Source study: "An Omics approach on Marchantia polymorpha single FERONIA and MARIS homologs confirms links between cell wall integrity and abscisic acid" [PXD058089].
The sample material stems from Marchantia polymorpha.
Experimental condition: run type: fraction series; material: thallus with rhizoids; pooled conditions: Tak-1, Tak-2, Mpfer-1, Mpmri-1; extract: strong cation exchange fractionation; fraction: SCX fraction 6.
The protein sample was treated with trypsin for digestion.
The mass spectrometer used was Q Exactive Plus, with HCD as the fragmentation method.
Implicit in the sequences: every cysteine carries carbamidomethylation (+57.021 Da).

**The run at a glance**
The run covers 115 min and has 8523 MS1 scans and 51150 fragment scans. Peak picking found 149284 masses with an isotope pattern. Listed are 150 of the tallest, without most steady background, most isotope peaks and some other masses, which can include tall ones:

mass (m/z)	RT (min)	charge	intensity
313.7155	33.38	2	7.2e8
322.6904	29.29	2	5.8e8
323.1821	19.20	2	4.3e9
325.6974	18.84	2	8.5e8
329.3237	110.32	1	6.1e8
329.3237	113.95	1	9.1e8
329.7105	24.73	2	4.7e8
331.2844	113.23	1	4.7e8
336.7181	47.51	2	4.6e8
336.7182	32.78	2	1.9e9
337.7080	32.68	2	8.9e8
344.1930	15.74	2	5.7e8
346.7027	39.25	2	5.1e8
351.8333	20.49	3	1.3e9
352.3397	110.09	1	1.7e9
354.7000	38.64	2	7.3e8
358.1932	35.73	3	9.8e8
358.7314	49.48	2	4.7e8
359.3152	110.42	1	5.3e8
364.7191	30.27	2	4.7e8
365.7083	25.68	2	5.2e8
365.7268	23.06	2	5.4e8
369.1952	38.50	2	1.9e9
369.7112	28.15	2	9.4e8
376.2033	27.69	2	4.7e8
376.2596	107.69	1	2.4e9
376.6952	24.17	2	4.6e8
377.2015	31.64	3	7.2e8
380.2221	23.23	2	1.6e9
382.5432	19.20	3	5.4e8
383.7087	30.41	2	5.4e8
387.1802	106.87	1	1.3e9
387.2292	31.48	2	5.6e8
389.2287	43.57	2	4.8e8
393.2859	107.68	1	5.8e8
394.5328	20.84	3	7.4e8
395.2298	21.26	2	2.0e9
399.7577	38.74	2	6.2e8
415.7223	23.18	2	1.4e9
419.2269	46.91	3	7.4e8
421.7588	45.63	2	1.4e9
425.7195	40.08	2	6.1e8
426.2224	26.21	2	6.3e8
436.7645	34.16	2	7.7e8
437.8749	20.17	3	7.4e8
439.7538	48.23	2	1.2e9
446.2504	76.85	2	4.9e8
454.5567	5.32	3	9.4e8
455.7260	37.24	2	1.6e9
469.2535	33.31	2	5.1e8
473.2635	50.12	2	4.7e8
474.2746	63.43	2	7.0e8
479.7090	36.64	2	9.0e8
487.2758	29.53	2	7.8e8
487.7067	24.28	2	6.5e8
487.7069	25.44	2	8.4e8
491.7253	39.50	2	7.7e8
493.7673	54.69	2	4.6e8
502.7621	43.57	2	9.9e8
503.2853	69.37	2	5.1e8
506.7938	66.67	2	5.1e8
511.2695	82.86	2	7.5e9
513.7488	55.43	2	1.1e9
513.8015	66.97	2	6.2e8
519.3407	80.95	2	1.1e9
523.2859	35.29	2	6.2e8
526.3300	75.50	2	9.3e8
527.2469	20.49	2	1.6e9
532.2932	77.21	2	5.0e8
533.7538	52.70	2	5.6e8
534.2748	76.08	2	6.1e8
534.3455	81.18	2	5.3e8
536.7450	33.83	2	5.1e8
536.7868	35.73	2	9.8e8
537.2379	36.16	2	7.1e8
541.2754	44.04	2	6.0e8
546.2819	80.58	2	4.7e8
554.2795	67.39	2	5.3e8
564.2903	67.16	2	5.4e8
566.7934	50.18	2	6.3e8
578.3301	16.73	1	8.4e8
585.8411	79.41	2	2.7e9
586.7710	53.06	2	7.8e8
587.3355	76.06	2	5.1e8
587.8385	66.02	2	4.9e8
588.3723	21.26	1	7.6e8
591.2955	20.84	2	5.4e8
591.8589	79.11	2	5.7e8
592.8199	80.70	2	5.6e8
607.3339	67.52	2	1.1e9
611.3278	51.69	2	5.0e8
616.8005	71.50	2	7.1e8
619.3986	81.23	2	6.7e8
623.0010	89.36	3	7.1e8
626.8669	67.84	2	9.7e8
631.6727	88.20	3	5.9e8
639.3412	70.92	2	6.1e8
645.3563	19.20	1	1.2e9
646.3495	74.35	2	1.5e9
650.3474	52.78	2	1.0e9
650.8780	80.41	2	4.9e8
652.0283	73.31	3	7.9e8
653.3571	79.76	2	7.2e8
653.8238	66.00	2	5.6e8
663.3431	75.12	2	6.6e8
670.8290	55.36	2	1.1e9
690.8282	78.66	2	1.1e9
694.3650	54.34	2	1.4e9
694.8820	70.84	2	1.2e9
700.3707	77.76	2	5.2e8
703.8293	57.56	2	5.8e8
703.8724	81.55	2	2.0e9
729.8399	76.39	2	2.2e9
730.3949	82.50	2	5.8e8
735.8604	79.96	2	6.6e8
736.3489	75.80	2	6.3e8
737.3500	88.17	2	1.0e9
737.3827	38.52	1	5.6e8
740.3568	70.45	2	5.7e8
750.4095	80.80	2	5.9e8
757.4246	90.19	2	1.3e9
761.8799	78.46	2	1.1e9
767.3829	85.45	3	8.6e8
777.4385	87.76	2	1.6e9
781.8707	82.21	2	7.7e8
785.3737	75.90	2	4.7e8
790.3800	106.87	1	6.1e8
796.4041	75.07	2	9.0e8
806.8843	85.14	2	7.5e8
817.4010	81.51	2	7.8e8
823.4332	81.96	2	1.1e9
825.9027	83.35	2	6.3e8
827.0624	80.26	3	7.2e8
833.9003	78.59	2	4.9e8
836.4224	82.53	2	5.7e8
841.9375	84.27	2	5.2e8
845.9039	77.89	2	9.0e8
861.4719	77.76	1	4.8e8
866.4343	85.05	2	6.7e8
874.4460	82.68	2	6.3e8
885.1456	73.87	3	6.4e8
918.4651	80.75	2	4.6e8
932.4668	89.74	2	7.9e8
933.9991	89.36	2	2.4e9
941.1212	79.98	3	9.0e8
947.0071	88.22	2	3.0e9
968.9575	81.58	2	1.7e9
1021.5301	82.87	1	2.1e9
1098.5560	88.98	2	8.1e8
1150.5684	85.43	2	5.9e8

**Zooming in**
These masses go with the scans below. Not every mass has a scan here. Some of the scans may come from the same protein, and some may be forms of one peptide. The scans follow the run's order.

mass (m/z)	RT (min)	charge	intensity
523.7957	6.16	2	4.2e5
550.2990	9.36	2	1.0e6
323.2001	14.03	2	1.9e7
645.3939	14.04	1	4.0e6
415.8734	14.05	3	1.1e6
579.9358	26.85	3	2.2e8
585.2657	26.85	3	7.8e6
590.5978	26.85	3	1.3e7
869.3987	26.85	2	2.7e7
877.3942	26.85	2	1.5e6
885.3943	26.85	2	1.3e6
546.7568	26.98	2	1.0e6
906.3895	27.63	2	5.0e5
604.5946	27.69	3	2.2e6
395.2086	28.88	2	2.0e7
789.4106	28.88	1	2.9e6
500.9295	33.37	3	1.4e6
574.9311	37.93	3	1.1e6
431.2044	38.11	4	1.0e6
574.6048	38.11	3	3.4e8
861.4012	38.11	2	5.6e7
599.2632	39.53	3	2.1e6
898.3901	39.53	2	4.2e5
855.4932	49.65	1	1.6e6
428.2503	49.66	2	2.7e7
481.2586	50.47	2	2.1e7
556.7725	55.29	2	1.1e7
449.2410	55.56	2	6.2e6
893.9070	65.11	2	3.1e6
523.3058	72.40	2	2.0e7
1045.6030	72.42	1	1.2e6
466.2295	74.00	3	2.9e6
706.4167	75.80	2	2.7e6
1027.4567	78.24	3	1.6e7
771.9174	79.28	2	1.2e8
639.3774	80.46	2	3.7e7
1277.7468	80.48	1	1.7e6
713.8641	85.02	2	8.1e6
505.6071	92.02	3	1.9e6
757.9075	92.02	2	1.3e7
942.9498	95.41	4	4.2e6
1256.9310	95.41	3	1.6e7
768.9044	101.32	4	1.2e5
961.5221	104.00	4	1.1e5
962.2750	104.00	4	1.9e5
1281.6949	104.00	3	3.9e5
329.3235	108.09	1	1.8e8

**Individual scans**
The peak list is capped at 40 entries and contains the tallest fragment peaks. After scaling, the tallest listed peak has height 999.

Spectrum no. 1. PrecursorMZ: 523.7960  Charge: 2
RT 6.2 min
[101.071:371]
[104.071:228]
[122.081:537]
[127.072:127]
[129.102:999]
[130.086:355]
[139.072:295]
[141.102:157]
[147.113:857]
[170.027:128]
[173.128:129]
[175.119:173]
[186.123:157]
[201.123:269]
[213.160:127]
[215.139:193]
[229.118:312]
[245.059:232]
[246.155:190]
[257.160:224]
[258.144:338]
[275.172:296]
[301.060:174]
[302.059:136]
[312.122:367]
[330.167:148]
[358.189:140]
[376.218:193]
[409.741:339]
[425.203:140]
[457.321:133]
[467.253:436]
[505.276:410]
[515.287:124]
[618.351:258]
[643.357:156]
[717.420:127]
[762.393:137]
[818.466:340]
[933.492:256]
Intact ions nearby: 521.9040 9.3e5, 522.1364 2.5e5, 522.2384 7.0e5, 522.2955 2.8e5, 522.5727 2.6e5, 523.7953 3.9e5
Assigned peaks: 101.071 -> immonium Q | 129.102 -> y1-H2O | 130.086 -> y1-NH3 | 147.113 -> y1 | 201.123 -> a2 | 229.118 -> b2 | 257.160 -> y2-H2O | 258.144 -> y2-NH3 | 275.172 -> y2 | 330.167 -> b3 | 376.218 -> y3 | 409.741 -> y7++ | 467.253 -> y8++ | 515.287 -> precursor-NH3++ | 618.351 -> y5 | 717.420 -> y6 | 818.466 -> y7 | 933.492 -> y8
Best candidate: IDTVKNTQK (prob. 99%)

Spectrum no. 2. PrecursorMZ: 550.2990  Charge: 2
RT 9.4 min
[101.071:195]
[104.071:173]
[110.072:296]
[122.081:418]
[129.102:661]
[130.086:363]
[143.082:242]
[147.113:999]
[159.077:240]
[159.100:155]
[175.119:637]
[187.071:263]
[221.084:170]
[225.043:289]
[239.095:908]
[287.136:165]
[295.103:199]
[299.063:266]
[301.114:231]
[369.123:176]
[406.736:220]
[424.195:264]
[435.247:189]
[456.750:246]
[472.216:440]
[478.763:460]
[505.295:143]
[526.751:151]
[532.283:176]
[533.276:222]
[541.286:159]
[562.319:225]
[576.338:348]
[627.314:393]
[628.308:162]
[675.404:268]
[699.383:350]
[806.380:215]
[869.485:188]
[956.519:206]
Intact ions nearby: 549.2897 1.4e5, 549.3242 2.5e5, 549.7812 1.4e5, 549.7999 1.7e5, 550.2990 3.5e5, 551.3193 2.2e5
Assigned peaks: none
Best candidate: no reliable match

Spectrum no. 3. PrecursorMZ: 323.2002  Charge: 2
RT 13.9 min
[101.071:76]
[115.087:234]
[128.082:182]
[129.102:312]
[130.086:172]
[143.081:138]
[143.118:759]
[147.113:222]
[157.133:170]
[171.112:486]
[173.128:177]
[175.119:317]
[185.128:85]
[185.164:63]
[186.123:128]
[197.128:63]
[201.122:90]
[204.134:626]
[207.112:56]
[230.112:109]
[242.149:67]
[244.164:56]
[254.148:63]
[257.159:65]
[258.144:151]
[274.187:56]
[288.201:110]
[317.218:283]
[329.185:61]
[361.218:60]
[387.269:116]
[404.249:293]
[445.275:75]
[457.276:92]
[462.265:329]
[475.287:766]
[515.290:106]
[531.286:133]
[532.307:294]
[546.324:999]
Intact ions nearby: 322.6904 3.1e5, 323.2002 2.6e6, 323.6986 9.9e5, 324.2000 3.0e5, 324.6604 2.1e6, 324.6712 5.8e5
Assigned peaks: 115.087 -> internal AA-CO | 129.102 -> y1-H2O | 130.086 -> y1-NH3 | 143.081 -> internal AA | 143.118 -> a2 | 147.113 -> y1 | 171.112 -> b2 | 173.128 -> internal SL-CO | 186.123 -> y2-H2O | 201.122 -> internal SL | 204.134 -> y2 | 230.112 -> internal AAS | 242.149 -> b3 | 258.144 -> internal SLG | 317.218 -> y3 | 329.185 -> b4 | 404.249 -> y4 | 457.276 -> y5-H2O | 475.287 -> y5 | 546.324 -> y6
Best candidate: VAASLGK (prob. 90%); alternatively AVASLGK (prob. 5%)

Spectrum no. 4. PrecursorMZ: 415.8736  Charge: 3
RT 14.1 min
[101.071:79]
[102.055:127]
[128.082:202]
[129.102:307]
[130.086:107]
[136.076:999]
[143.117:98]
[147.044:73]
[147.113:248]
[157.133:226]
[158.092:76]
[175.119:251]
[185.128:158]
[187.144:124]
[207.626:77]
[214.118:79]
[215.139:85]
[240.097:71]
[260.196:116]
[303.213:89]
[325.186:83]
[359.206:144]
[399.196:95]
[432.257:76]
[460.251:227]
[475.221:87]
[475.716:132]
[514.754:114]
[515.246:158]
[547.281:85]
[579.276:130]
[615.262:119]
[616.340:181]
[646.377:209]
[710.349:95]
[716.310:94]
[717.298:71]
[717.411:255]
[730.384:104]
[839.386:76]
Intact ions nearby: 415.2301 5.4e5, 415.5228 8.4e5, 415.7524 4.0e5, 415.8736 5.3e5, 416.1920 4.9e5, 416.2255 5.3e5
Assigned peaks: 101.071 -> immonium Q | 102.055 -> immonium E | 129.102 -> y1-H2O | 130.086 -> y1-NH3 | 147.113 -> y1 | 260.196 -> y2 | 514.754 -> y8-H2O++ | 515.246 -> y8-NH3++ | 579.276 -> y9-NH3++
Best candidate: AQQEEEDRLK (prob. 45%)
Probably co-isolated: YNQEYDEKR (3+, m/z 415.52): 175.119 -> y1 | 303.213 -> y2 | 432.257 -> y3 | 547.281 -> y4 | 710.349 -> y5 | 839.386 -> y6

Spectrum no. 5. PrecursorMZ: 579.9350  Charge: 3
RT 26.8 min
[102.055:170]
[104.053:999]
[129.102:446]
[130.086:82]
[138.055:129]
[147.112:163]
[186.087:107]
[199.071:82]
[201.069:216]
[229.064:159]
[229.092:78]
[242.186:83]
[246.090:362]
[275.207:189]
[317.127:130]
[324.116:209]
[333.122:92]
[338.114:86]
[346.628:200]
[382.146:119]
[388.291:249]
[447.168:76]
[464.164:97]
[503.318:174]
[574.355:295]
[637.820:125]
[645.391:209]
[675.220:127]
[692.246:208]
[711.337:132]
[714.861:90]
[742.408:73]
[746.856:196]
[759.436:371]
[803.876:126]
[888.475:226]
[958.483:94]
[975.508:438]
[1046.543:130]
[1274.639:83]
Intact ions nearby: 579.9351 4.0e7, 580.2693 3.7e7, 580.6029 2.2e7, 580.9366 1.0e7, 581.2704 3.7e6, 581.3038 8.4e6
Assigned peaks: 102.055 -> immonium E | 104.053 -> immonium M | 129.102 -> y1-H2O | 130.086 -> y1-NH3 | 147.112 -> y1 | 186.087 -> internal NA | 229.064 -> b2-NH3 | 229.092 -> internal NN | 242.186 -> internal LK | 246.090 -> b2 | 275.207 -> y2 | 317.127 -> b3 | 333.122 -> internal NAM[+15.9949] | 388.291 -> y3 | 447.168 -> internal NAM[+15.9949]N | 464.164 -> b4 | 503.318 -> y4 | 574.355 -> y5 | 637.820 -> y12++ | 645.391 -> y6 | 675.220 -> b6-NH3 | 692.246 -> b6 | 711.337 -> y13++ | 742.408 -> y7-NH3 | 746.856 -> y14++ | 759.436 -> y7 | 803.876 -> y15++ | 888.475 -> y8 | 958.483 -> y9-NH3 | 975.508 -> y9 | 1046.543 -> y10 | 1274.639 -> y12
Best candidate: MNAM[+15.9949]NNASENAADLKK (prob. 99%)

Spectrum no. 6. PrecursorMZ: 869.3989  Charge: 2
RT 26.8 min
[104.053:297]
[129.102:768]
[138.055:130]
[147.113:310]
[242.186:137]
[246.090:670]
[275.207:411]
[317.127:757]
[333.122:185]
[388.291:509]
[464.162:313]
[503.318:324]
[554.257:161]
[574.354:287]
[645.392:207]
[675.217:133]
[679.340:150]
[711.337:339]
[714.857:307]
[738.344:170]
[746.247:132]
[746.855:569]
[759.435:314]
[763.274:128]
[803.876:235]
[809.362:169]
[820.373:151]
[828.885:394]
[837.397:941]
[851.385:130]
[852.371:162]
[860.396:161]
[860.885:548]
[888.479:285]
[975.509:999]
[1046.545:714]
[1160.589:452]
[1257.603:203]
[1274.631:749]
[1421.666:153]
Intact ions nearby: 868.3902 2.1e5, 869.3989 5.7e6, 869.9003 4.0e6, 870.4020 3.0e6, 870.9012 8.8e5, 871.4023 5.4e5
Same neutral mass as scan 5, in a different charge state and at about the same time. The peaks in common include scan 5's y7, y8, y9, y10, y12, y13++, y14++ and y15++.
Assigned peaks: 104.053 -> immonium M | 129.102 -> y1-H2O | 147.113 -> y1 | 242.186 -> internal LK | 246.090 -> b2 | 275.207 -> y2 | 317.127 -> b3 | 333.122 -> internal NAM[+15.9949] | 388.291 -> y3 | 464.162 -> b4 | 503.318 -> y4 | 574.354 -> y5 | 645.392 -> y6 | 675.217 -> b6-NH3 | 679.340 -> y13-CH4SO++ | 711.337 -> y13++ | 714.857 -> y14-CH4SO++ | 738.344 -> y14-NH3++ | 746.855 -> y14++ | 759.435 -> y7 | 803.876 -> y15++ | 837.397 -> precursor-CH4SO++ | 860.396 -> precursor-H2O++ | 860.885 -> precursor-NH3++ | 888.479 -> y8 | 975.509 -> y9 | 1046.545 -> y10 | 1160.589 -> y11 | 1257.603 -> y12-NH3 | 1274.631 -> y12 | 1421.666 -> y13
Best candidate: MNAM[+15.9949]NNASENAADLKK (prob. 99%)

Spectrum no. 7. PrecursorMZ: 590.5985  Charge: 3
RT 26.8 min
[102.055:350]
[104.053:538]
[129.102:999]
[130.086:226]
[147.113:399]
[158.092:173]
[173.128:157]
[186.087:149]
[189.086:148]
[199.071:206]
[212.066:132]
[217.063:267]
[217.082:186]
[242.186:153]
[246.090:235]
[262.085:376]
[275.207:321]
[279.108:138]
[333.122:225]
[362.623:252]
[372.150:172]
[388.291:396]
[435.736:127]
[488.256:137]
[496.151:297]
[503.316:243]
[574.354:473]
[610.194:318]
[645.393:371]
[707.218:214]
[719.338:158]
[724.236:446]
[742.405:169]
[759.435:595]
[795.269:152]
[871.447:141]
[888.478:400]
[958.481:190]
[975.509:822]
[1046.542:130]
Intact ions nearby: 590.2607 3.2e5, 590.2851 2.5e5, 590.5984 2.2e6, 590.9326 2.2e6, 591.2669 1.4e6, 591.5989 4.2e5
Relative to scan 6, this peptide measures about 31.99 Da heavier. Shared peaks include that scan's y3, y4, y5, y6, y7, y8, y9 and y10. Shifted by that mass: that scan's b4 to 496.151.
Assigned peaks: 102.055 -> immonium E | 104.053 -> immonium M | 129.102 -> y1-H2O | 130.086 -> y1-NH3 | 147.113 -> y1 | 158.092 -> internal NA-CO | 186.087 -> internal NA | 189.086 -> internal SE-CO | 199.071 -> internal SE-H2O | 217.082 -> internal SE | 242.186 -> internal LK | 262.085 -> b2 | 275.207 -> y2 | 333.122 -> b3 | 372.150 -> internal NAAD | 388.291 -> y3 | 435.736 -> y8-H2O++ | 488.256 -> y9++ | 496.151 -> b4 | 503.316 -> y4 | 574.354 -> y5 | 610.194 -> b5 | 645.393 -> y6 | 707.218 -> b6-NH3 | 719.338 -> y13++ | 724.236 -> b6 | 742.405 -> y7-NH3 | 759.435 -> y7 | 795.269 -> b7 | 871.447 -> y8-NH3 | 888.478 -> y8 | 958.481 -> y9-NH3 | 975.509 -> y9 | 1046.542 -> y10
Best candidate: M[+15.9949]NAM[+31.9898]NNASENAADLKK (prob. 90%)

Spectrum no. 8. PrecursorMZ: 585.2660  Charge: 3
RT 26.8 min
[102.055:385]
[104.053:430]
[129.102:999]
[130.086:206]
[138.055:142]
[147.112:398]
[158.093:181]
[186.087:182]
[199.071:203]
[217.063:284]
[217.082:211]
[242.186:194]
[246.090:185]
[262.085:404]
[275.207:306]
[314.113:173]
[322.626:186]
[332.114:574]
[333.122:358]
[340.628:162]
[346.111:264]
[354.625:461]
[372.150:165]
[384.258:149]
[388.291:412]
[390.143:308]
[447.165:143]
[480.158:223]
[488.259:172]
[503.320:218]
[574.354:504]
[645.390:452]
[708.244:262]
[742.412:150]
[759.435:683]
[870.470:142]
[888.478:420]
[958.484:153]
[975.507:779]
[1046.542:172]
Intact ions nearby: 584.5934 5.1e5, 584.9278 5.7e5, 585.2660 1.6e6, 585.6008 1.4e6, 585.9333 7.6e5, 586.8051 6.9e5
Against scan 6, the neutral mass is about 15.99 Da heavier. Shared peaks include that scan's y3, y4, y5, y6, y7, y8, y9 and y10. Shifted by that mass: scan 6's b2 to 262.085, b3 to 333.122, b4 to 480.158.
Assigned peaks: 102.055 -> immonium E | 104.053 -> immonium M | 129.102 -> y1-H2O | 130.086 -> y1-NH3 | 147.112 -> y1 | 158.093 -> internal NA-CO | 186.087 -> internal NA | 199.071 -> internal SE-H2O | 217.082 -> internal SE | 242.186 -> internal LK | 262.085 -> b2 | 275.207 -> y2 | 333.122 -> b3 | 372.150 -> internal NAAD | 388.291 -> y3 | 447.165 -> internal NAM[+15.9949]N | 480.158 -> b4 | 488.259 -> y9++ | 503.320 -> y4 | 574.354 -> y5 | 645.390 -> y6 | 708.244 -> b6 | 742.412 -> y7-NH3 | 759.435 -> y7 | 870.470 -> y8-H2O | 888.478 -> y8 | 958.484 -> y9-NH3 | 975.507 -> y9 | 1046.542 -> y10
Best candidate: M[+15.9949]NAM[+15.9949]NNASENAADLKK (prob. 99%)

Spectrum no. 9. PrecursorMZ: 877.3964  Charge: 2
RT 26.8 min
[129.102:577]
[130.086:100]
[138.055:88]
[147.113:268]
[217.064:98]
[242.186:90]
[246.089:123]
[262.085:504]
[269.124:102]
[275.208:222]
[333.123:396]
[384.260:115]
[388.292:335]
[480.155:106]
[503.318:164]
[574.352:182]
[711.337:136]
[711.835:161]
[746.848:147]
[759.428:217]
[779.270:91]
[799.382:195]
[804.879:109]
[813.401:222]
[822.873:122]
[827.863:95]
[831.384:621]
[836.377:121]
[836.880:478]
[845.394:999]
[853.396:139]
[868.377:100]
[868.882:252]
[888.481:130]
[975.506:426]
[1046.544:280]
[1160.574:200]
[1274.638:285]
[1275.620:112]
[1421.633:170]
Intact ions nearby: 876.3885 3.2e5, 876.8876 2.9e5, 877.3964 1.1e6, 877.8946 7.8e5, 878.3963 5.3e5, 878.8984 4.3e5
The same neutral mass as scan 8, in a different charge state and at about the same time. Shared peaks include scan 8's y2, y3, y4, y5, y7, y8, y9 and y10.
Assigned peaks: 129.102 -> y1-H2O | 130.086 -> y1-NH3 | 147.113 -> y1 | 242.186 -> internal LK | 262.085 -> b2 | 269.124 -> b3-CH4SO | 275.208 -> y2 | 333.123 -> b3 | 388.292 -> y3 | 480.155 -> b4 | 503.318 -> y4 | 574.352 -> y5 | 711.337 -> y13++ | 711.835 -> y13++ isotope | 746.848 -> y14++ | 759.428 -> y7 | 779.270 -> b7 | 845.394 -> precursor-CH4SO++ | 868.377 -> precursor-H2O++ | 868.882 -> precursor-NH3++ | 888.481 -> y8 | 975.506 -> y9 | 1046.544 -> y10 | 1160.574 -> y11 | 1274.638 -> y12
Best candidate: M[+15.9949]NAM[+15.9949]NNASENAADLKK (prob. 99%)

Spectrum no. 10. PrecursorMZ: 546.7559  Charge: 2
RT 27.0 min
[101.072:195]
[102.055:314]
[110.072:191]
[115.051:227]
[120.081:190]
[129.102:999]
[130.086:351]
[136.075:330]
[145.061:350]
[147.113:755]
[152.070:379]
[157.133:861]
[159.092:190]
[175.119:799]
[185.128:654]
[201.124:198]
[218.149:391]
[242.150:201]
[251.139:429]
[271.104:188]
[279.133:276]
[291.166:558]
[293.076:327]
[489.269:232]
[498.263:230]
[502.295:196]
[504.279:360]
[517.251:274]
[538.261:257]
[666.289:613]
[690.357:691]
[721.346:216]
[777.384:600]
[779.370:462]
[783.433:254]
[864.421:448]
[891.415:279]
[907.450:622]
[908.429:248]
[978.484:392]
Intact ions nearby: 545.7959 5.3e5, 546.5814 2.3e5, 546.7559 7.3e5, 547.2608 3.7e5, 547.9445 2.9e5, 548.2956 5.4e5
Assigned peaks: 115.051 -> b2 | 129.102 -> y1-H2O | 130.086 -> y1-NH3 | 147.113 -> y1 | 159.092 -> immonium W | 291.166 -> y3 | 504.279 -> y5 | 690.357 -> y6 | 777.384 -> y7 | 864.421 -> y8
Best candidate: GGNSSWNVGSK (prob. 98%)

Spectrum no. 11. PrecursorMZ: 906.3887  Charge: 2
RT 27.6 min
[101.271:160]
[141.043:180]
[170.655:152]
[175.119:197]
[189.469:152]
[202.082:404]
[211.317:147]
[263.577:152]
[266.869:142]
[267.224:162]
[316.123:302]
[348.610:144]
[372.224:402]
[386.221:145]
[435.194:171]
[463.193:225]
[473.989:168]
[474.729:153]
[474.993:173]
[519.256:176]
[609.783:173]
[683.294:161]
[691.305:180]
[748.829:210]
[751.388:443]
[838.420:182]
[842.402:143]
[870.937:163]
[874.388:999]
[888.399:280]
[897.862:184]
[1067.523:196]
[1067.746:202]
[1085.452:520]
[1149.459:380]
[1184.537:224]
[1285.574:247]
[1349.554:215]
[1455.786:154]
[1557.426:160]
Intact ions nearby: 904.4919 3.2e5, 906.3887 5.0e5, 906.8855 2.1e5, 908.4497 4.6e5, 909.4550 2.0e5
Assigned peaks: 202.082 -> b2 | 316.123 -> b3 | 372.224 -> y3 | 435.194 -> a4 | 463.193 -> b4 | 519.256 -> y4 | 691.305 -> y6 | 748.829 -> y13++ | 874.388 -> precursor-CH4SO++ | 897.862 -> precursor-NH3++ | 1149.459 -> y10 | 1184.537 -> y11-CH4SO | 1285.574 -> y12-CH4SO
Best candidate: SNNFTVSSM[+15.9949]HGDM[+15.9949]PQK (prob. 90%)

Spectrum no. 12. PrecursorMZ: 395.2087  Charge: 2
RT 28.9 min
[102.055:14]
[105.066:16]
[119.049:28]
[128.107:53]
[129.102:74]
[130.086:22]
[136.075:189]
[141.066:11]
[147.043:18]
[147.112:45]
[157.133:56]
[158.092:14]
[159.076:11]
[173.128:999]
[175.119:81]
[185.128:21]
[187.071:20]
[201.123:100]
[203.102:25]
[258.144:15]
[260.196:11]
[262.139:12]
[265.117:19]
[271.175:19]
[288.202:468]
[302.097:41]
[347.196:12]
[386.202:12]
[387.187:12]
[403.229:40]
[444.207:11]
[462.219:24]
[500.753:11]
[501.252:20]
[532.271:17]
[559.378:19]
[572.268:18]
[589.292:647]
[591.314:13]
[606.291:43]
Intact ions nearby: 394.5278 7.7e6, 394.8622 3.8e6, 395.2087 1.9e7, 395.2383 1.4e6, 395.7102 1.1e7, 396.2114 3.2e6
Assigned peaks: 102.055 -> immonium E | 158.092 -> y1-NH3 | 159.076 -> internal GE-CO | 173.128 -> a2 | 175.119 -> y1 | 187.071 -> internal GE | 201.123 -> b2 | 258.144 -> b3 | 271.175 -> y2-NH3 | 288.202 -> y2 | 302.097 -> internal GED | 386.202 -> precursor-H2O++ | 387.187 -> b4 | 403.229 -> y3 | 532.271 -> y4 | 572.268 -> y5-NH3 | 589.292 -> y5
Best candidate: SIGEDIR (prob. 98%)

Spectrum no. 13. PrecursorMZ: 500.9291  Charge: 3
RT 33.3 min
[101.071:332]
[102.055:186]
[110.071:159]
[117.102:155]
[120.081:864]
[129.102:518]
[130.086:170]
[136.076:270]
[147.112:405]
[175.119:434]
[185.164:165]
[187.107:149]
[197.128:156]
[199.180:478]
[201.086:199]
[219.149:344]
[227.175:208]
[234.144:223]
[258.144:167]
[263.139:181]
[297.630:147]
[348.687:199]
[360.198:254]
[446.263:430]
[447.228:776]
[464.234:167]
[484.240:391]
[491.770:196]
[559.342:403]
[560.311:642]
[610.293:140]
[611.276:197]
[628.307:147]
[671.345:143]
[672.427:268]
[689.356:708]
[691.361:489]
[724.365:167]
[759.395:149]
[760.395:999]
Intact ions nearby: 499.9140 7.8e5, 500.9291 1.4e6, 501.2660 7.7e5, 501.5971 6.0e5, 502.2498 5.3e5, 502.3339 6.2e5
Assigned peaks: 101.071 -> a1 | 102.055 -> immonium E | 120.081 -> b2-H2O++ | 175.119 -> y1 | 201.086 -> internal AE | 258.144 -> internal LSG | 360.198 -> y3 | 447.228 -> y4 | 560.311 -> y5 | 610.293 -> b5-H2O | 611.276 -> b5-NH3 | 628.307 -> b5 | 671.345 -> y6-H2O | 689.356 -> y6 | 724.365 -> b6-NH3 | 760.395 -> y7
Best candidate: QKDQQIAELSGQR (prob. 99%)

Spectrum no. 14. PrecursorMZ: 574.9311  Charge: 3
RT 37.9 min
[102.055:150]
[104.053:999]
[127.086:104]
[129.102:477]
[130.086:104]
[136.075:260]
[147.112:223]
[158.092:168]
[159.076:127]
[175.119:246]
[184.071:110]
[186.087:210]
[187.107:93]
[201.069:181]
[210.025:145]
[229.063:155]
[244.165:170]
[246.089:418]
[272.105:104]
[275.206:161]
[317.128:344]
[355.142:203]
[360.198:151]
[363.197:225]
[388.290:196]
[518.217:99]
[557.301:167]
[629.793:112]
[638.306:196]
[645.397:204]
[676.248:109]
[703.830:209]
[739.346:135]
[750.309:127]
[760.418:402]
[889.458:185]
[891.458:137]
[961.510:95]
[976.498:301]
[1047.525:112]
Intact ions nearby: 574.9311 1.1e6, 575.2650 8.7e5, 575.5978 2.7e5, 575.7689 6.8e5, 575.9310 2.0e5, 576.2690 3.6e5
Against scan 5, this peptide measures about 15.01 Da lighter. Recurring here: that scan's b2, b3, y1, y2, y3 and y6. Shifted by that mass, divided by the ion's charge: that scan's y13++ to 703.830, y14++ to 739.346.
Assigned peaks: 102.055 -> immonium E | 104.053 -> immonium M | 129.102 -> y1-H2O | 130.086 -> y1-NH3 | 147.112 -> y1 | 158.092 -> internal NA-CO | 159.076 -> internal AS | 186.087 -> internal NA | 229.063 -> b2-NH3 | 246.089 -> b2 | 275.206 -> y2 | 317.128 -> b3 | 388.290 -> y3 | 629.793 -> y12-NH3++ | 638.306 -> y12++ | 645.397 -> y6 | 676.248 -> b6 | 703.830 -> y13++ | 739.346 -> y14++ | 760.418 -> y7 | 889.458 -> y8 | 976.498 -> y9 | 1047.525 -> y10
Best candidate: MNAMNNASEN[+0.9840]AADLKK (prob. 98%)

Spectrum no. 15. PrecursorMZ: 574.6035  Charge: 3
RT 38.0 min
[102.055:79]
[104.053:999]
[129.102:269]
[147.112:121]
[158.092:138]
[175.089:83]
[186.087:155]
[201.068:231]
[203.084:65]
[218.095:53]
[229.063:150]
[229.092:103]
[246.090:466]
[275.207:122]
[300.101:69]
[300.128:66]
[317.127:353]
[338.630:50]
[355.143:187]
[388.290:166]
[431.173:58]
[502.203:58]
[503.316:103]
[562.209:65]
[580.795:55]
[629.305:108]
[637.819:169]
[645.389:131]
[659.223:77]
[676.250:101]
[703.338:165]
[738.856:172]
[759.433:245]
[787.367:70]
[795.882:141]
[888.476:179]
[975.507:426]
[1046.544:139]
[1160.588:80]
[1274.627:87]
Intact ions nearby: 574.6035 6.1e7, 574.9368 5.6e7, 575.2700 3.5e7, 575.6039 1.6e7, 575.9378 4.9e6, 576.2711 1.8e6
Relative to scan 14, the neutral mass is about 0.98 Da lighter. Recurring here: scan 14's b2, b3, b6, y1, y2, y3 and y6. Moved by the same mass, divided by the ion's charge: scan 14's y7 to 759.433, y8 to 888.476, y9 to 975.507, y10 to 1046.544, y12++ to 637.819.
Assigned peaks: 102.055 -> immonium E | 104.053 -> immonium M | 129.102 -> y1-H2O | 147.112 -> y1 | 158.092 -> internal NA-CO | 175.089 -> internal AM-CO | 186.087 -> internal NA | 203.084 -> internal AM | 218.095 -> a2 | 229.063 -> b2-NH3 | 229.092 -> internal NN | 246.090 -> b2 | 275.207 -> y2 | 300.101 -> b3-NH3 | 300.128 -> internal NNA | 317.127 -> b3 | 388.290 -> y3 | 503.316 -> y4 | 562.209 -> b5 | 580.795 -> y11++ | 629.305 -> y12-NH3++ | 637.819 -> y12++ | 645.389 -> y6 | 659.223 -> b6-NH3 | 676.250 -> b6 | 703.338 -> y13++ | 738.856 -> y14++ | 759.433 -> y7 | 787.367 -> y15-NH3++ | 795.882 -> y15++ | 888.476 -> y8 | 975.507 -> y9 | 1046.544 -> y10 | 1160.588 -> y11 | 1274.627 -> y12
Best candidate: MNAMNNASENAADLKK (prob. 99%)

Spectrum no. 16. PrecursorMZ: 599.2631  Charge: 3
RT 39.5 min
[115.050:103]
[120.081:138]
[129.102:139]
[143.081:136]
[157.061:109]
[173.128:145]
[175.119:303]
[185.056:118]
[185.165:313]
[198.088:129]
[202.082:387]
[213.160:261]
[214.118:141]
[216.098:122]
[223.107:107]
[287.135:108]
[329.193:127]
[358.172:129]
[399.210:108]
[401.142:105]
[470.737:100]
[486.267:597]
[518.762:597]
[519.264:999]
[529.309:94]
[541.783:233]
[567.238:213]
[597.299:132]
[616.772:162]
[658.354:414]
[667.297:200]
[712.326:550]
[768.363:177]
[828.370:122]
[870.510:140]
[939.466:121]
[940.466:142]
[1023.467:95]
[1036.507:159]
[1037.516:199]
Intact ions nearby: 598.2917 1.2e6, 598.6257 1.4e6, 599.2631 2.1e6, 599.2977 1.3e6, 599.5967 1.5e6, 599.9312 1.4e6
Assigned peaks: 120.081 -> immonium F | 129.102 -> y1-H2O | 185.056 -> b2-NH3 | 202.082 -> b2 | 519.264 -> y4 | 567.238 -> y10++ | 616.772 -> y11++ | 667.297 -> y12++ | 828.370 -> y7
Best candidate: SNNFTVSSMHGDM[+15.9949]PQK (prob. 85%)
Probably co-isolated: ASGAAAAAADPPGSALDHSR (3+, m/z 598.29): 175.119 -> y1 | 216.098 -> b3 | 287.135 -> b4 | 358.172 -> b5 | 399.210 -> y3 | 939.466 -> y9

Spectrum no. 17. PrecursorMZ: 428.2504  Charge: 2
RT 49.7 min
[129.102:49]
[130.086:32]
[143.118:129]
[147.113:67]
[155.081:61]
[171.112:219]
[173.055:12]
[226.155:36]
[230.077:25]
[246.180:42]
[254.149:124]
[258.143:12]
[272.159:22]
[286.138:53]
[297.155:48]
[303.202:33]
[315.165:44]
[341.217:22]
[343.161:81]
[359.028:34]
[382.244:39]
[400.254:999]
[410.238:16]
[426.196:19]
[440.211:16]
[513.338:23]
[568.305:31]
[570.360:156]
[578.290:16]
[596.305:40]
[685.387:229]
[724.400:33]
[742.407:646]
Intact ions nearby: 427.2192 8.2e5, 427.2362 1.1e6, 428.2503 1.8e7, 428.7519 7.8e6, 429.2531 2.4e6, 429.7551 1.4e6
Assigned peaks: 129.102 -> y1-H2O | 130.086 -> y1-NH3 | 143.118 -> a2 | 147.113 -> y1 | 155.081 -> internal PG | 171.112 -> b2 | 173.055 -> internal GD | 230.077 -> internal GDG | 246.180 -> y2 | 254.149 -> internal PGV | 258.143 -> a3 | 286.138 -> b3 | 303.202 -> y3 | 315.165 -> a4 | 343.161 -> b4 | 382.244 -> y4-H2O | 400.254 -> y4 | 513.338 -> y5 | 570.360 -> y6 | 685.387 -> y7 | 724.400 -> y8-H2O | 742.407 -> y8
Best candidate: LGDGIPGVK (prob. 99%)

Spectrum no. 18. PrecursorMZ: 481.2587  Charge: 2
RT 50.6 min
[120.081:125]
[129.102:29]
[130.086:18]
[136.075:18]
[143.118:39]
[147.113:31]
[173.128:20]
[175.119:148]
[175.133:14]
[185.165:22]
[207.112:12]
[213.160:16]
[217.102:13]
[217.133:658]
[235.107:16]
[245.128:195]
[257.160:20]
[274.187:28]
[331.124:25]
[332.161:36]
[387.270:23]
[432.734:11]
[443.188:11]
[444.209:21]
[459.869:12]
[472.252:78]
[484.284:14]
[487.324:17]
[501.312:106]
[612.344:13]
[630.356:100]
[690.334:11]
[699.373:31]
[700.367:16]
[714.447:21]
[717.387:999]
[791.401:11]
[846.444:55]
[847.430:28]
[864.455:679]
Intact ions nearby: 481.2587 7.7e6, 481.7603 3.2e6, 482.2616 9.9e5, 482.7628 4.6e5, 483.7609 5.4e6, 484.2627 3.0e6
Assigned peaks: 120.081 -> immonium F | 175.119 -> y1 | 185.165 -> internal LV-CO | 207.112 -> internal FS-CO | 213.160 -> internal LV | 217.133 -> a2 | 235.107 -> internal FS | 245.128 -> b2 | 257.160 -> y2-NH3 | 274.187 -> y2 | 331.124 -> internal SEN | 332.161 -> b3 | 387.270 -> y3 | 432.734 -> y7++ | 443.188 -> b4-H2O | 444.209 -> internal SENL | 472.252 -> precursor-H2O++ | 484.284 -> y4-NH3 | 501.312 -> y4 | 612.344 -> y5-H2O | 630.356 -> y5 | 699.373 -> y6-H2O | 700.367 -> y6-NH3 | 717.387 -> y6 | 846.444 -> y7-H2O | 847.430 -> y7-NH3 | 864.455 -> y7
Best candidate: PFSENLVR (prob. 99%)

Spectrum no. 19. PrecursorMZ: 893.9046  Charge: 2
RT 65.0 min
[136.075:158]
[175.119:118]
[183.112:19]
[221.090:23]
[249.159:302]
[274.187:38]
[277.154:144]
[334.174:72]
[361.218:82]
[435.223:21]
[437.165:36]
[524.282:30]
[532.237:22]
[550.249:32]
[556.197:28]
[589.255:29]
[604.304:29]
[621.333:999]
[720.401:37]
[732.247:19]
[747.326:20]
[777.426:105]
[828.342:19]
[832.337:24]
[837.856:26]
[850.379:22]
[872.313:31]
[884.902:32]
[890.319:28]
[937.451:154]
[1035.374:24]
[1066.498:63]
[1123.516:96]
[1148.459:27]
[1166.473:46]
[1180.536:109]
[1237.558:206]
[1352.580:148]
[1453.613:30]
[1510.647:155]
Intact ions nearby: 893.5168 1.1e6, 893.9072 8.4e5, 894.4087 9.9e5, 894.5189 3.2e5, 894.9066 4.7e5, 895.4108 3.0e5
Assigned peaks: 136.075 -> immonium Y | 175.119 -> y1 | 221.090 -> internal YG | 249.159 -> a2 | 274.187 -> y2 | 277.154 -> b2 | 334.174 -> b3 | 361.218 -> y3 | 435.223 -> b4 | 437.165 -> internal YGTD | 524.282 -> y4 | 532.237 -> b5-H2O | 550.249 -> b5 | 589.255 -> b6-H2O | 604.304 -> y5-NH3 | 621.333 -> y5 | 720.401 -> y6 | 777.426 -> y7 | 832.337 -> b9-H2O | 884.902 -> precursor-H2O++ | 937.451 -> y8 | 1066.498 -> y9 | 1123.516 -> y10 | 1148.459 -> b12-H2O | 1166.473 -> b12 | 1180.536 -> y11 | 1237.558 -> y12 | 1352.580 -> y13 | 1510.647 -> y15
Best candidate: LYGTDGGGECGVPYSVR (prob. 99%)

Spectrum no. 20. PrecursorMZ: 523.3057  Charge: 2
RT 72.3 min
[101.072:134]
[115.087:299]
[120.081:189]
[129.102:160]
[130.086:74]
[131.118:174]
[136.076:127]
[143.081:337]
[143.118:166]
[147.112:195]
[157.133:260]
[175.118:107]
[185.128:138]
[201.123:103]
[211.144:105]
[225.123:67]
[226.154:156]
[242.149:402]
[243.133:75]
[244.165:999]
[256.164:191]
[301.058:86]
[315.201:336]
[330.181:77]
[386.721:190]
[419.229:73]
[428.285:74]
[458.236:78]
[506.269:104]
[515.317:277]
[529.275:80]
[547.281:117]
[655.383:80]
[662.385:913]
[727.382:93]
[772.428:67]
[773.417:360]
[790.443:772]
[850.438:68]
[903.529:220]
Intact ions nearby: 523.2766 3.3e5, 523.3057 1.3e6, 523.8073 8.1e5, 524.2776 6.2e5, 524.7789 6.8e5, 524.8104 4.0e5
Assigned peaks: 101.072 -> immonium Q | 115.087 -> a2 | 120.081 -> immonium F | 129.102 -> y1-H2O | 130.086 -> y1-NH3 | 143.081 -> b2 | 147.112 -> y1 | 157.133 -> internal AI-CO | 185.128 -> internal AI | 201.123 -> internal SL | 226.154 -> y2-H2O | 242.149 -> internal IQ | 244.165 -> y2 | 256.164 -> b3 | 315.201 -> y3 | 386.721 -> y7-H2O++ | 419.229 -> internal FSLA | 428.285 -> y4 | 515.317 -> y5 | 662.385 -> y6 | 772.428 -> y7-H2O | 773.417 -> y7-NH3 | 790.443 -> y7 | 903.529 -> y8
Best candidate: AAIQFSLAPK (prob. 99%)

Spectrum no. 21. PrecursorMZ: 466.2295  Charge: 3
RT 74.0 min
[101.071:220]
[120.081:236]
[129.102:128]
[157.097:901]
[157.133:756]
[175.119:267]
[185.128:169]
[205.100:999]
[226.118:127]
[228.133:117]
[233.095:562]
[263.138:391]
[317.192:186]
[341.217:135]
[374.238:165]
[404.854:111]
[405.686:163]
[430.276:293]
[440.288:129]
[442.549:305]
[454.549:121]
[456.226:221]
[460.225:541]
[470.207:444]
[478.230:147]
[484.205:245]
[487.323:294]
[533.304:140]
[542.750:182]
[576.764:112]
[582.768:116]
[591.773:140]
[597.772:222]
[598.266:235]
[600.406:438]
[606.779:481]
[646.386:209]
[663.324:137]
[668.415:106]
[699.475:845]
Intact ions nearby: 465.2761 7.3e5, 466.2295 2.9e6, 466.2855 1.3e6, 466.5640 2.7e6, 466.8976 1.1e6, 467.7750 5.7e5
Assigned peaks: 101.071 -> immonium Q | 157.133 -> a2 | 175.119 -> y1 | 185.128 -> b2 | 317.192 -> y3 | 404.854 -> y11+++ | 430.276 -> y4 | 442.549 -> y12+++ | 460.225 -> precursor-H2O+++ | 542.750 -> y10++ | 597.772 -> y11-H2O++ | 598.266 -> y11-NH3++ | 606.779 -> y11++ | 663.324 -> y12++
Best candidate: ALQESLASELAAR with a calcium ion in place of two protons (+37.947 Da); the site is not settled (prob. 90%)

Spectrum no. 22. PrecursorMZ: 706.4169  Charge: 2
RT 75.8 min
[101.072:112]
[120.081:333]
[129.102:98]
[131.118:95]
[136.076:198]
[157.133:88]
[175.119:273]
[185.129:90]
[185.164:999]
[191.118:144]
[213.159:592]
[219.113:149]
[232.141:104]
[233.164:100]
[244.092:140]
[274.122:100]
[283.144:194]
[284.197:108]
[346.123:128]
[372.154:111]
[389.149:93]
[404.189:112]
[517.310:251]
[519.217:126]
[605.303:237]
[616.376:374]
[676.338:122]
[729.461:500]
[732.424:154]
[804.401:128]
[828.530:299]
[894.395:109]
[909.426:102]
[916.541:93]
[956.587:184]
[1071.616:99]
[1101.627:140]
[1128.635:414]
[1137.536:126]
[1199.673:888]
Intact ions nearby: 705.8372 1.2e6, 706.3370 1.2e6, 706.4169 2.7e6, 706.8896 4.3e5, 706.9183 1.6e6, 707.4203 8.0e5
Assigned peaks: 101.072 -> immonium Q | 157.133 -> internal IA-CO | 175.119 -> y1 | 185.129 -> internal IA | 185.164 -> a2 | 213.159 -> b2 | 244.092 -> internal DQ | 284.197 -> b3 | 372.154 -> internal AGDQ | 517.310 -> y4 | 616.376 -> y5 | 729.461 -> y6 | 828.530 -> y7 | 956.587 -> y8 | 1071.616 -> y9 | 1128.635 -> y10 | 1199.673 -> y11
Best candidate: VIAGDQVLVQTIR (prob. 99%)

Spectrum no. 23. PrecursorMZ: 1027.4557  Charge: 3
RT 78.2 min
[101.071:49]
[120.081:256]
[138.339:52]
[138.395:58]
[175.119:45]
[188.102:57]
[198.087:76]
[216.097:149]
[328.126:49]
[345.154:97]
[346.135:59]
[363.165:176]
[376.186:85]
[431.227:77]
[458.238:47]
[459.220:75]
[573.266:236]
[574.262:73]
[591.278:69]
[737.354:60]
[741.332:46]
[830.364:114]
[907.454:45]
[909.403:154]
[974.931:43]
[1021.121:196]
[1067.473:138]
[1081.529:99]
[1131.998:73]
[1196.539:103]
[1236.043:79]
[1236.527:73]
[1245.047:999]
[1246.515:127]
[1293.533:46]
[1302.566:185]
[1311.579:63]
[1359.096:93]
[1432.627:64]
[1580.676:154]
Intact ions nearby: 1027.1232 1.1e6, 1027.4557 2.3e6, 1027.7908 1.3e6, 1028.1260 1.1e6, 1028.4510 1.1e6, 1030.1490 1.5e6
Assigned peaks: 101.071 -> a1 | 120.081 -> immonium F | 175.119 -> y1 | 188.102 -> a2 | 198.087 -> b2-H2O | 216.097 -> b2 | 345.154 -> b3-H2O | 346.135 -> b3-NH3 | 363.165 -> b3 | 376.186 -> internal FLD | 458.238 -> b4-H2O | 459.220 -> b4-NH3 | 573.266 -> b5-H2O | 591.278 -> b5 | 737.354 -> y6 | 741.332 -> b13-H2O++ | 907.454 -> y8 | 974.931 -> y18++ | 1021.121 -> precursor-H2O+++ | 1067.473 -> y20++ | 1081.529 -> y10 | 1131.998 -> y21++ | 1196.539 -> y11 | 1236.043 -> y23-H2O++ | 1236.527 -> y23-NH3++ | 1245.047 -> y23++ | 1293.533 -> y24-H2O++ | 1302.566 -> y24++ | 1311.579 -> y12 | 1359.096 -> y25++ | 1432.627 -> y26++ | 1580.676 -> y15
Best candidate: QSFLDPEEGQRPDGPDDDSSGLSEQFAR isolated at M+1 (prob. 99%)

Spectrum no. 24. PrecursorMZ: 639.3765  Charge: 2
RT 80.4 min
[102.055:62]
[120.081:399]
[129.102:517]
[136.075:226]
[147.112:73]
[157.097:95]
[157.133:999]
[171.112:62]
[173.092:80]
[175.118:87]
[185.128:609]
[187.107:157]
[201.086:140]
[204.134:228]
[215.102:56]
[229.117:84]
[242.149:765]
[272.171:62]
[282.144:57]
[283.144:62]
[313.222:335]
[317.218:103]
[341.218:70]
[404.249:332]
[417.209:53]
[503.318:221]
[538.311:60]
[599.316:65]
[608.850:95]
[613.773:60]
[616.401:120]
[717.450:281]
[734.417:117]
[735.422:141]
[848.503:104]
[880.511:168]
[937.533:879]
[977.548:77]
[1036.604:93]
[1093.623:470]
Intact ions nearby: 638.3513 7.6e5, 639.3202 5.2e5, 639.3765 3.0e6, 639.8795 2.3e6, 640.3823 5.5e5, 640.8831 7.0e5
Assigned peaks: 129.102 -> y1-H2O | 136.075 -> immonium Y | 147.112 -> y1 | 157.097 -> internal GV | 157.133 -> a2 | 171.112 -> internal LG | 185.128 -> b2 | 187.107 -> y2-NH3 | 204.134 -> y2 | 242.149 -> b3 | 313.222 -> a4 | 317.218 -> y3 | 341.218 -> b4 | 404.249 -> y4 | 503.318 -> y5 | 538.311 -> y11-H2O++ | 616.401 -> y6 | 717.450 -> y7 | 880.511 -> y8 | 937.533 -> y9 | 1036.604 -> y10 | 1093.623 -> y11
Best candidate: ALGVGYTIVSIGK (prob. 99%)

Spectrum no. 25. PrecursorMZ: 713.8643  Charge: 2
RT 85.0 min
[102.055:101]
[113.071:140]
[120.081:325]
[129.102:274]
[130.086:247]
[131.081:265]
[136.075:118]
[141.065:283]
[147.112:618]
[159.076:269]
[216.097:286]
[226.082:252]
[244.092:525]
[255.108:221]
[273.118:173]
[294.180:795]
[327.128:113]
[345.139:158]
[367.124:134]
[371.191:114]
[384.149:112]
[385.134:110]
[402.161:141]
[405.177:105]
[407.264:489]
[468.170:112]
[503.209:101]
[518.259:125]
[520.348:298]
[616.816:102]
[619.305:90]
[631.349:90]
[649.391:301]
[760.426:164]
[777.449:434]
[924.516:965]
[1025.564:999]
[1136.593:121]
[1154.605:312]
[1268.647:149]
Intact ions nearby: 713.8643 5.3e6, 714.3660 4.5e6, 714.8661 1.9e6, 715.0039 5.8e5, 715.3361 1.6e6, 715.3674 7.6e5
Assigned peaks: 102.055 -> immonium E | 120.081 -> immonium F | 129.102 -> y1-H2O | 130.086 -> y1-NH3 | 131.081 -> a2 | 141.065 -> b2-H2O | 147.112 -> y1 | 159.076 -> b2 | 216.097 -> internal TN | 226.082 -> internal NE-H2O | 244.092 -> internal NE | 255.108 -> b3-H2O | 273.118 -> b3 | 294.180 -> y2 | 327.128 -> internal TNE-H2O | 345.139 -> internal TNE | 371.191 -> internal QEL | 384.149 -> b4-H2O | 385.134 -> b4-NH3 | 402.161 -> b4 | 405.177 -> internal FQE | 407.264 -> y3 | 503.209 -> b5 | 518.259 -> internal FQEL | 520.348 -> y4 | 649.391 -> y5 | 760.426 -> y6-NH3 | 777.449 -> y6 | 924.516 -> y7 | 1025.564 -> y8 | 1136.593 -> y9-H2O | 1154.605 -> y9 | 1268.647 -> y10
Best candidate: GTNETFQELLFK (prob. 99%)

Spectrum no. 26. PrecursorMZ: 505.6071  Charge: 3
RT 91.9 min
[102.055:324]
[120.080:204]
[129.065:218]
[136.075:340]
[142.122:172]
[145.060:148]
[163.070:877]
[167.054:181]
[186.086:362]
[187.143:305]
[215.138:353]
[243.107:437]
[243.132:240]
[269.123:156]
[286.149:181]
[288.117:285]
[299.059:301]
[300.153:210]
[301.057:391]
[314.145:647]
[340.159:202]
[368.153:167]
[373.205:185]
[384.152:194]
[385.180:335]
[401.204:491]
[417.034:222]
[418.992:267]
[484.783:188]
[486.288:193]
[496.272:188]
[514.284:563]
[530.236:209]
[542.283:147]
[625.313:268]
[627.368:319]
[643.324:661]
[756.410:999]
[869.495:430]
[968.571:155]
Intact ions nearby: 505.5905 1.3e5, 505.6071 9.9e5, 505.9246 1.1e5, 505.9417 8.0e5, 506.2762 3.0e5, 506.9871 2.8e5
Assigned peaks: 102.055 -> immonium E | 145.060 -> y2-H2O | 163.070 -> y2 | 187.143 -> a2 | 215.138 -> b2 | 243.107 -> internal GAN | 288.117 -> internal TGE | 300.153 -> internal GEI | 314.145 -> internal AGAN | 373.205 -> a4 | 401.204 -> b4 | 486.288 -> a5 | 496.272 -> b5-H2O | 514.284 -> b5 | 627.368 -> b6 | 756.410 -> b7 | 869.495 -> b8 | 968.571 -> b9
Best candidate: ITGEILEIVAGANASG (prob. 99%)

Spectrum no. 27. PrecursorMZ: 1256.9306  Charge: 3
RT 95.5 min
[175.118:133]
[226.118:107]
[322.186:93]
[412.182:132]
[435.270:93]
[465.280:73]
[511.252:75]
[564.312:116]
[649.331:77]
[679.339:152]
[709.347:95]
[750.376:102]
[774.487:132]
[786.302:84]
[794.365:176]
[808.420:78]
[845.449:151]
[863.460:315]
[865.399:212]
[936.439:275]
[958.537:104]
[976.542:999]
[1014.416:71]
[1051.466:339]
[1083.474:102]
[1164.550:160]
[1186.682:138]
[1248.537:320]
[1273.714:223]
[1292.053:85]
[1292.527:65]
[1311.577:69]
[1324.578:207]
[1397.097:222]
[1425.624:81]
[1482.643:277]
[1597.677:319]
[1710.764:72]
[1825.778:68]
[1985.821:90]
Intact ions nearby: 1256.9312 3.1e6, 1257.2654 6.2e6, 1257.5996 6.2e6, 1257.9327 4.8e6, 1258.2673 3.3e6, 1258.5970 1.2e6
Assigned peaks: 175.118 -> y1 | 226.118 -> internal PQ | 322.186 -> y2 | 412.182 -> internal PQGE | 435.270 -> y3 | 465.280 -> internal IHTL | 511.252 -> internal PQGEV | 564.312 -> y4 | 649.331 -> b6 | 679.339 -> y5 | 750.376 -> b7 | 794.365 -> y6 | 845.449 -> b8-H2O | 863.460 -> b8 | 865.399 -> y7 | 936.439 -> y8 | 958.537 -> b9-H2O | 976.542 -> b9 | 1051.466 -> y9 | 1164.550 -> y10 | 1186.682 -> b11 | 1248.537 -> y22++ | 1273.714 -> b12 | 1292.053 -> y23++ | 1324.578 -> y11 | 1425.624 -> y12 | 1482.643 -> y13 | 1597.677 -> y14 | 1710.764 -> y15 | 1825.778 -> y16 | 1985.821 -> y17
Best candidate: SDPVIHTLLPLSPQGEVCDIN[+0.9840]GTCLDAADDELFR (prob. 99%)

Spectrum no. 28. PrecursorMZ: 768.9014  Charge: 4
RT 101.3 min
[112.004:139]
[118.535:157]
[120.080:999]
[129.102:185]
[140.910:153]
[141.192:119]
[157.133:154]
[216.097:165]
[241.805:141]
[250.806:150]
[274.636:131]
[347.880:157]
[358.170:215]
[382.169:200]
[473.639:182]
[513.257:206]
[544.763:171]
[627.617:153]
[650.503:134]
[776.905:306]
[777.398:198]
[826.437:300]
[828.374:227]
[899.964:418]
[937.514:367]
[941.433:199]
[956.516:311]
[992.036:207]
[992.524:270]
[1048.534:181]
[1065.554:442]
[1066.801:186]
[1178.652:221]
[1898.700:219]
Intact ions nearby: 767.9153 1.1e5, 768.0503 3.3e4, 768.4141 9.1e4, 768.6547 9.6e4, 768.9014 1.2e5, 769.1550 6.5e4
Assigned peaks: 120.080 -> immonium F | 129.102 -> y1-H2O | 382.169 -> b4-H2O | 513.257 -> b5 | 776.905 -> y13++ | 826.437 -> y14++ | 828.374 -> b8 | 899.964 -> y15++ | 941.433 -> b9 | 956.516 -> y16++ | 992.036 -> y17++ | 1065.554 -> y18++
Best candidate: EAQAIADELFALFVSEEVDKVELLYTK isolated at M+2 (prob. 90%)

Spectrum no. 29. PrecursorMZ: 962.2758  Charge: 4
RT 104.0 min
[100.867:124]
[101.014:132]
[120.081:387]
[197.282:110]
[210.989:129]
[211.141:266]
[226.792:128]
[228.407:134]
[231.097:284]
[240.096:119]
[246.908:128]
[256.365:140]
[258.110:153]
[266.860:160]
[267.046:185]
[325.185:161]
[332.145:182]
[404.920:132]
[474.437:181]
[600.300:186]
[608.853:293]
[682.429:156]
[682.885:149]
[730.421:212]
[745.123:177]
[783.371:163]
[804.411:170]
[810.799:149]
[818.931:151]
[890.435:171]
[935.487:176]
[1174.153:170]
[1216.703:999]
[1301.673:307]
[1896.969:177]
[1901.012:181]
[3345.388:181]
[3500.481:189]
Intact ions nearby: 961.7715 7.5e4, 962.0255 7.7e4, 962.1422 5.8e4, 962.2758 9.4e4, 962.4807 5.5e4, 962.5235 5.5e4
Assigned peaks: 120.081 -> immonium F | 231.097 -> b2 | 325.185 -> internal PVQ | 332.145 -> b3 | 608.853 -> y10++ | 730.421 -> y6 | 1216.703 -> y10
Best candidate: TETPAFSGVLQFEQEPVQILDALLPLYLNSQLLR isolated at M+3 (prob. 60%)

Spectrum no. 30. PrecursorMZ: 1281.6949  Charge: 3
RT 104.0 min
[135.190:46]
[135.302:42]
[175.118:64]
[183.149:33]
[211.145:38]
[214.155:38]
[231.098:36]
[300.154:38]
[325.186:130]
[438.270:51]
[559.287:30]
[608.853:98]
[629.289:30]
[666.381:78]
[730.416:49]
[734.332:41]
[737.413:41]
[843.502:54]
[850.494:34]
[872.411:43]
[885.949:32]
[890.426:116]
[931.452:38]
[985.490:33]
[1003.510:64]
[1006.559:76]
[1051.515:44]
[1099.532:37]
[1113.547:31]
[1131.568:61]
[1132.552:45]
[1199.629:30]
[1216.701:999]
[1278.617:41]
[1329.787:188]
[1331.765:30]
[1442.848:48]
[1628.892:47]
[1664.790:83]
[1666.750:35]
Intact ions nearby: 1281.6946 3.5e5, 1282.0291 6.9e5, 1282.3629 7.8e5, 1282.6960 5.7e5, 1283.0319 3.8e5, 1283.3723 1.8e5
Assigned peaks: 175.118 -> y1 | 183.149 -> internal LP-CO | 211.145 -> internal LP | 231.098 -> b2 | 300.154 -> internal LDA | 325.186 -> internal PVQ | 438.270 -> internal PVQI | 559.287 -> internal PAFSGV | 608.853 -> y10++ | 629.289 -> b6-H2O | 666.381 -> internal PVQILD | 730.416 -> y6 | 734.332 -> b7 | 843.502 -> y7 | 872.411 -> b9-H2O | 890.426 -> b9 | 985.490 -> b10-H2O | 1003.510 -> b10 | 1006.559 -> y8 | 1113.547 -> b11-H2O | 1131.568 -> b11 | 1216.701 -> y10 | 1278.617 -> b12 | 1329.787 -> y11 | 1442.848 -> y12 | 1664.790 -> b15
Best candidate: TETPAFSGVLQFEQEPVQILDALLPLYLNSQLLR (prob. 90%)

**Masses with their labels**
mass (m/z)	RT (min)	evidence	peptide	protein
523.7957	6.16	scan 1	IDTVKNTQK	F-ATPase gamma subunit (A0AAF6BK76)
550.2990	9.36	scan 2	unlabelled	-
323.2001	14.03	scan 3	VAASLGK	Stress-response A/B barrel domain-containing protein (A0A176WGP8)
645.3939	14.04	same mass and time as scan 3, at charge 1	VAASLGK	Stress-response A/B barrel domain-containing protein (A0A176WGP8)
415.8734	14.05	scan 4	AQQEEEDRLK (only a guess)	RST domain-containing protein (A0A2R6XH39), if the peptide is right
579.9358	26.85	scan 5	MNAM[+15.9949]NNASENAADLKK	F-ATPase gamma subunit (A0AAF6BK76)
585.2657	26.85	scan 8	M[+15.9949]NAM[+15.9949]NNASENAADLKK	F-ATPase gamma subunit (A0AAF6BK76)
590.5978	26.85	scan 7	M[+15.9949]NAM[+31.9898]NNASENAADLKK	F-ATPase gamma subunit (A0AAF6BK76)
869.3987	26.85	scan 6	MNAM[+15.9949]NNASENAADLKK	F-ATPase gamma subunit (A0AAF6BK76)
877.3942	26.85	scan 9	M[+15.9949]NAM[+15.9949]NNASENAADLKK	F-ATPase gamma subunit (A0AAF6BK76)
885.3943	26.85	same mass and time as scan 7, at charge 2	M[+15.9949]NAM[+31.9898]NNASENAADLKK	F-ATPase gamma subunit (A0AAF6BK76)
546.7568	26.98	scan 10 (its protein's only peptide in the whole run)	GGNSSWNVGSK	Coenzyme Q-binding protein COQ10 START domain-containing protein (A0A176VNE1) (rests on one peptide)
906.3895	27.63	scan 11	SNNFTVSSM[+15.9949]HGDM[+15.9949]PQK	RNA helicase (A0AAF6B849)
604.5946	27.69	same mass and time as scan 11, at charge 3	SNNFTVSSM[+15.9949]HGDM[+15.9949]PQK	RNA helicase (A0AAF6B849)
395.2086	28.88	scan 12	SIGEDIR	RNA helicase (A0AAF6B849)
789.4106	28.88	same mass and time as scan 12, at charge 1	SIGEDIR	RNA helicase (A0AAF6B849)
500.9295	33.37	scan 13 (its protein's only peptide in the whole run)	QKDQQIAELSGQR	Voltage-gated hydrogen channel 1 (A0AAF6BNG2) (rests on one peptide)
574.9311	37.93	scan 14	MNAMNNASEN[+0.9840]AADLKK	F-ATPase gamma subunit (A0AAF6BK76)
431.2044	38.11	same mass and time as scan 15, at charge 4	MNAMNNASENAADLKK	F-ATPase gamma subunit (A0AAF6BK76)
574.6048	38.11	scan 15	MNAMNNASENAADLKK	F-ATPase gamma subunit (A0AAF6BK76)
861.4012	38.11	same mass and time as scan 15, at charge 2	MNAMNNASENAADLKK	F-ATPase gamma subunit (A0AAF6BK76)
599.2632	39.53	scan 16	SNNFTVSSMHGDM[+15.9949]PQK	RNA helicase (A0AAF6B849)
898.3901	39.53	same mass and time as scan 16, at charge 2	SNNFTVSSMHGDM[+15.9949]PQK	RNA helicase (A0AAF6B849)
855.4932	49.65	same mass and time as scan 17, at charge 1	LGDGIPGVK	Stress-response A/B barrel domain-containing protein (A0A176WGP8)
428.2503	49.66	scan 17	LGDGIPGVK	Stress-response A/B barrel domain-containing protein (A0A176WGP8)
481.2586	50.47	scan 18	PFSENLVR	F-ATPase gamma subunit (A0AAF6BK76)
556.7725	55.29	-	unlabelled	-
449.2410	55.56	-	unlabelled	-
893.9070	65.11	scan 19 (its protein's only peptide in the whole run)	LYGTDGGGECGVPYSVR	Purple acid phosphatase (A0A176VVN2) (rests on one peptide)
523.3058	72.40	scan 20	AAIQFSLAPK	Stress-response A/B barrel domain-containing protein (A0A176WGP8)
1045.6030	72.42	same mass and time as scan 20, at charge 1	AAIQFSLAPK	Stress-response A/B barrel domain-containing protein (A0A176WGP8)
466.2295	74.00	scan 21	ALQESLASELAAR, carrying a calcium ion in place of two protons (+37.947 Da) at an undetermined site	F-ATPase gamma subunit (A0AAF6BK76)
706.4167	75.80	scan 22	VIAGDQVLVQTIR	RST domain-containing protein (A0A2R6XH39)
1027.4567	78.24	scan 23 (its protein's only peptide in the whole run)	QSFLDPEEGQRPDGPDDDSSGLSEQFAR isolated at M+1	Voltage-gated hydrogen channel 1 (A0AAF6BNG2) (rests on one peptide)
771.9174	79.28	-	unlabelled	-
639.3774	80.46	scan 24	ALGVGYTIVSIGK	F-ATPase gamma subunit (A0AAF6BK76)
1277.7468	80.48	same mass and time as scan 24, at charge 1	ALGVGYTIVSIGK	F-ATPase gamma subunit (A0AAF6BK76)
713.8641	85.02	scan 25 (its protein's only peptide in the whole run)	GTNETFQELLFK	Metallo-beta-lactamase domain-containing protein (A0A176W220) (rests on one peptide)
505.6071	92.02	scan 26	ITGEILEIVAGANASG	F-ATPase gamma subunit (A0AAF6BK76)
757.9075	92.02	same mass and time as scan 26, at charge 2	ITGEILEIVAGANASG	F-ATPase gamma subunit (A0AAF6BK76)
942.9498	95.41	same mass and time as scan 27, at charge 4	SDPVIHTLLPLSPQGEVCDIN[+0.9840]GTCLDAADDELFR	F-ATPase gamma subunit (A0AAF6BK76)
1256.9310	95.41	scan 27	SDPVIHTLLPLSPQGEVCDIN[+0.9840]GTCLDAADDELFR	F-ATPase gamma subunit (A0AAF6BK76)
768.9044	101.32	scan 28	EAQAIADELFALFVSEEVDKVELLYTK isolated at M+2	F-ATPase gamma subunit (A0AAF6BK76)
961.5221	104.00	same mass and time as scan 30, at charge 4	TETPAFSGVLQFEQEPVQILDALLPLYLNSQLLR	F-ATPase gamma subunit (A0AAF6BK76)
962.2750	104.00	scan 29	TETPAFSGVLQFEQEPVQILDALLPLYLNSQLLR isolated at M+3 (uncertain)	F-ATPase gamma subunit (A0AAF6BK76), if the peptide is right
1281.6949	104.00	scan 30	TETPAFSGVLQFEQEPVQILDALLPLYLNSQLLR	F-ATPase gamma subunit (A0AAF6BK76)
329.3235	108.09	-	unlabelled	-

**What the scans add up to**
- Scans 1, 5, 6, 7, 8, 9, 14, 15, 18, 21, 24, 26, 27, 28 and 30: 9 peptides of F-ATPase gamma subunit (Mp_5g19870, A0AAF6BK76). These scans cover residues 71-79, 104-111, 170-182, 210-236, 243-276, 293-355 and 369-384 of its 384 residues. Scan 29 may belong here too.
- Scans 3, 17 and 20: 3 peptides of Stress-response A/B barrel domain-containing protein (AXG93_3128s1120, A0A176WGP8). These scans cover residues 28-43 and 98-107 of its 108 residues.
- Scans 11, 12 and 16: 2 peptides of RNA helicase (Mp_4g09540, A0AAF6B849). These scans cover residues 144-150 and 298-313 of its 410 residues.
- Scans 13 and 23: 2 peptides of Voltage-gated hydrogen channel 1 (Mp_6g04450, A0AAF6BNG2). These scans cover residues 9-36 and 241-253 of its 261 residues.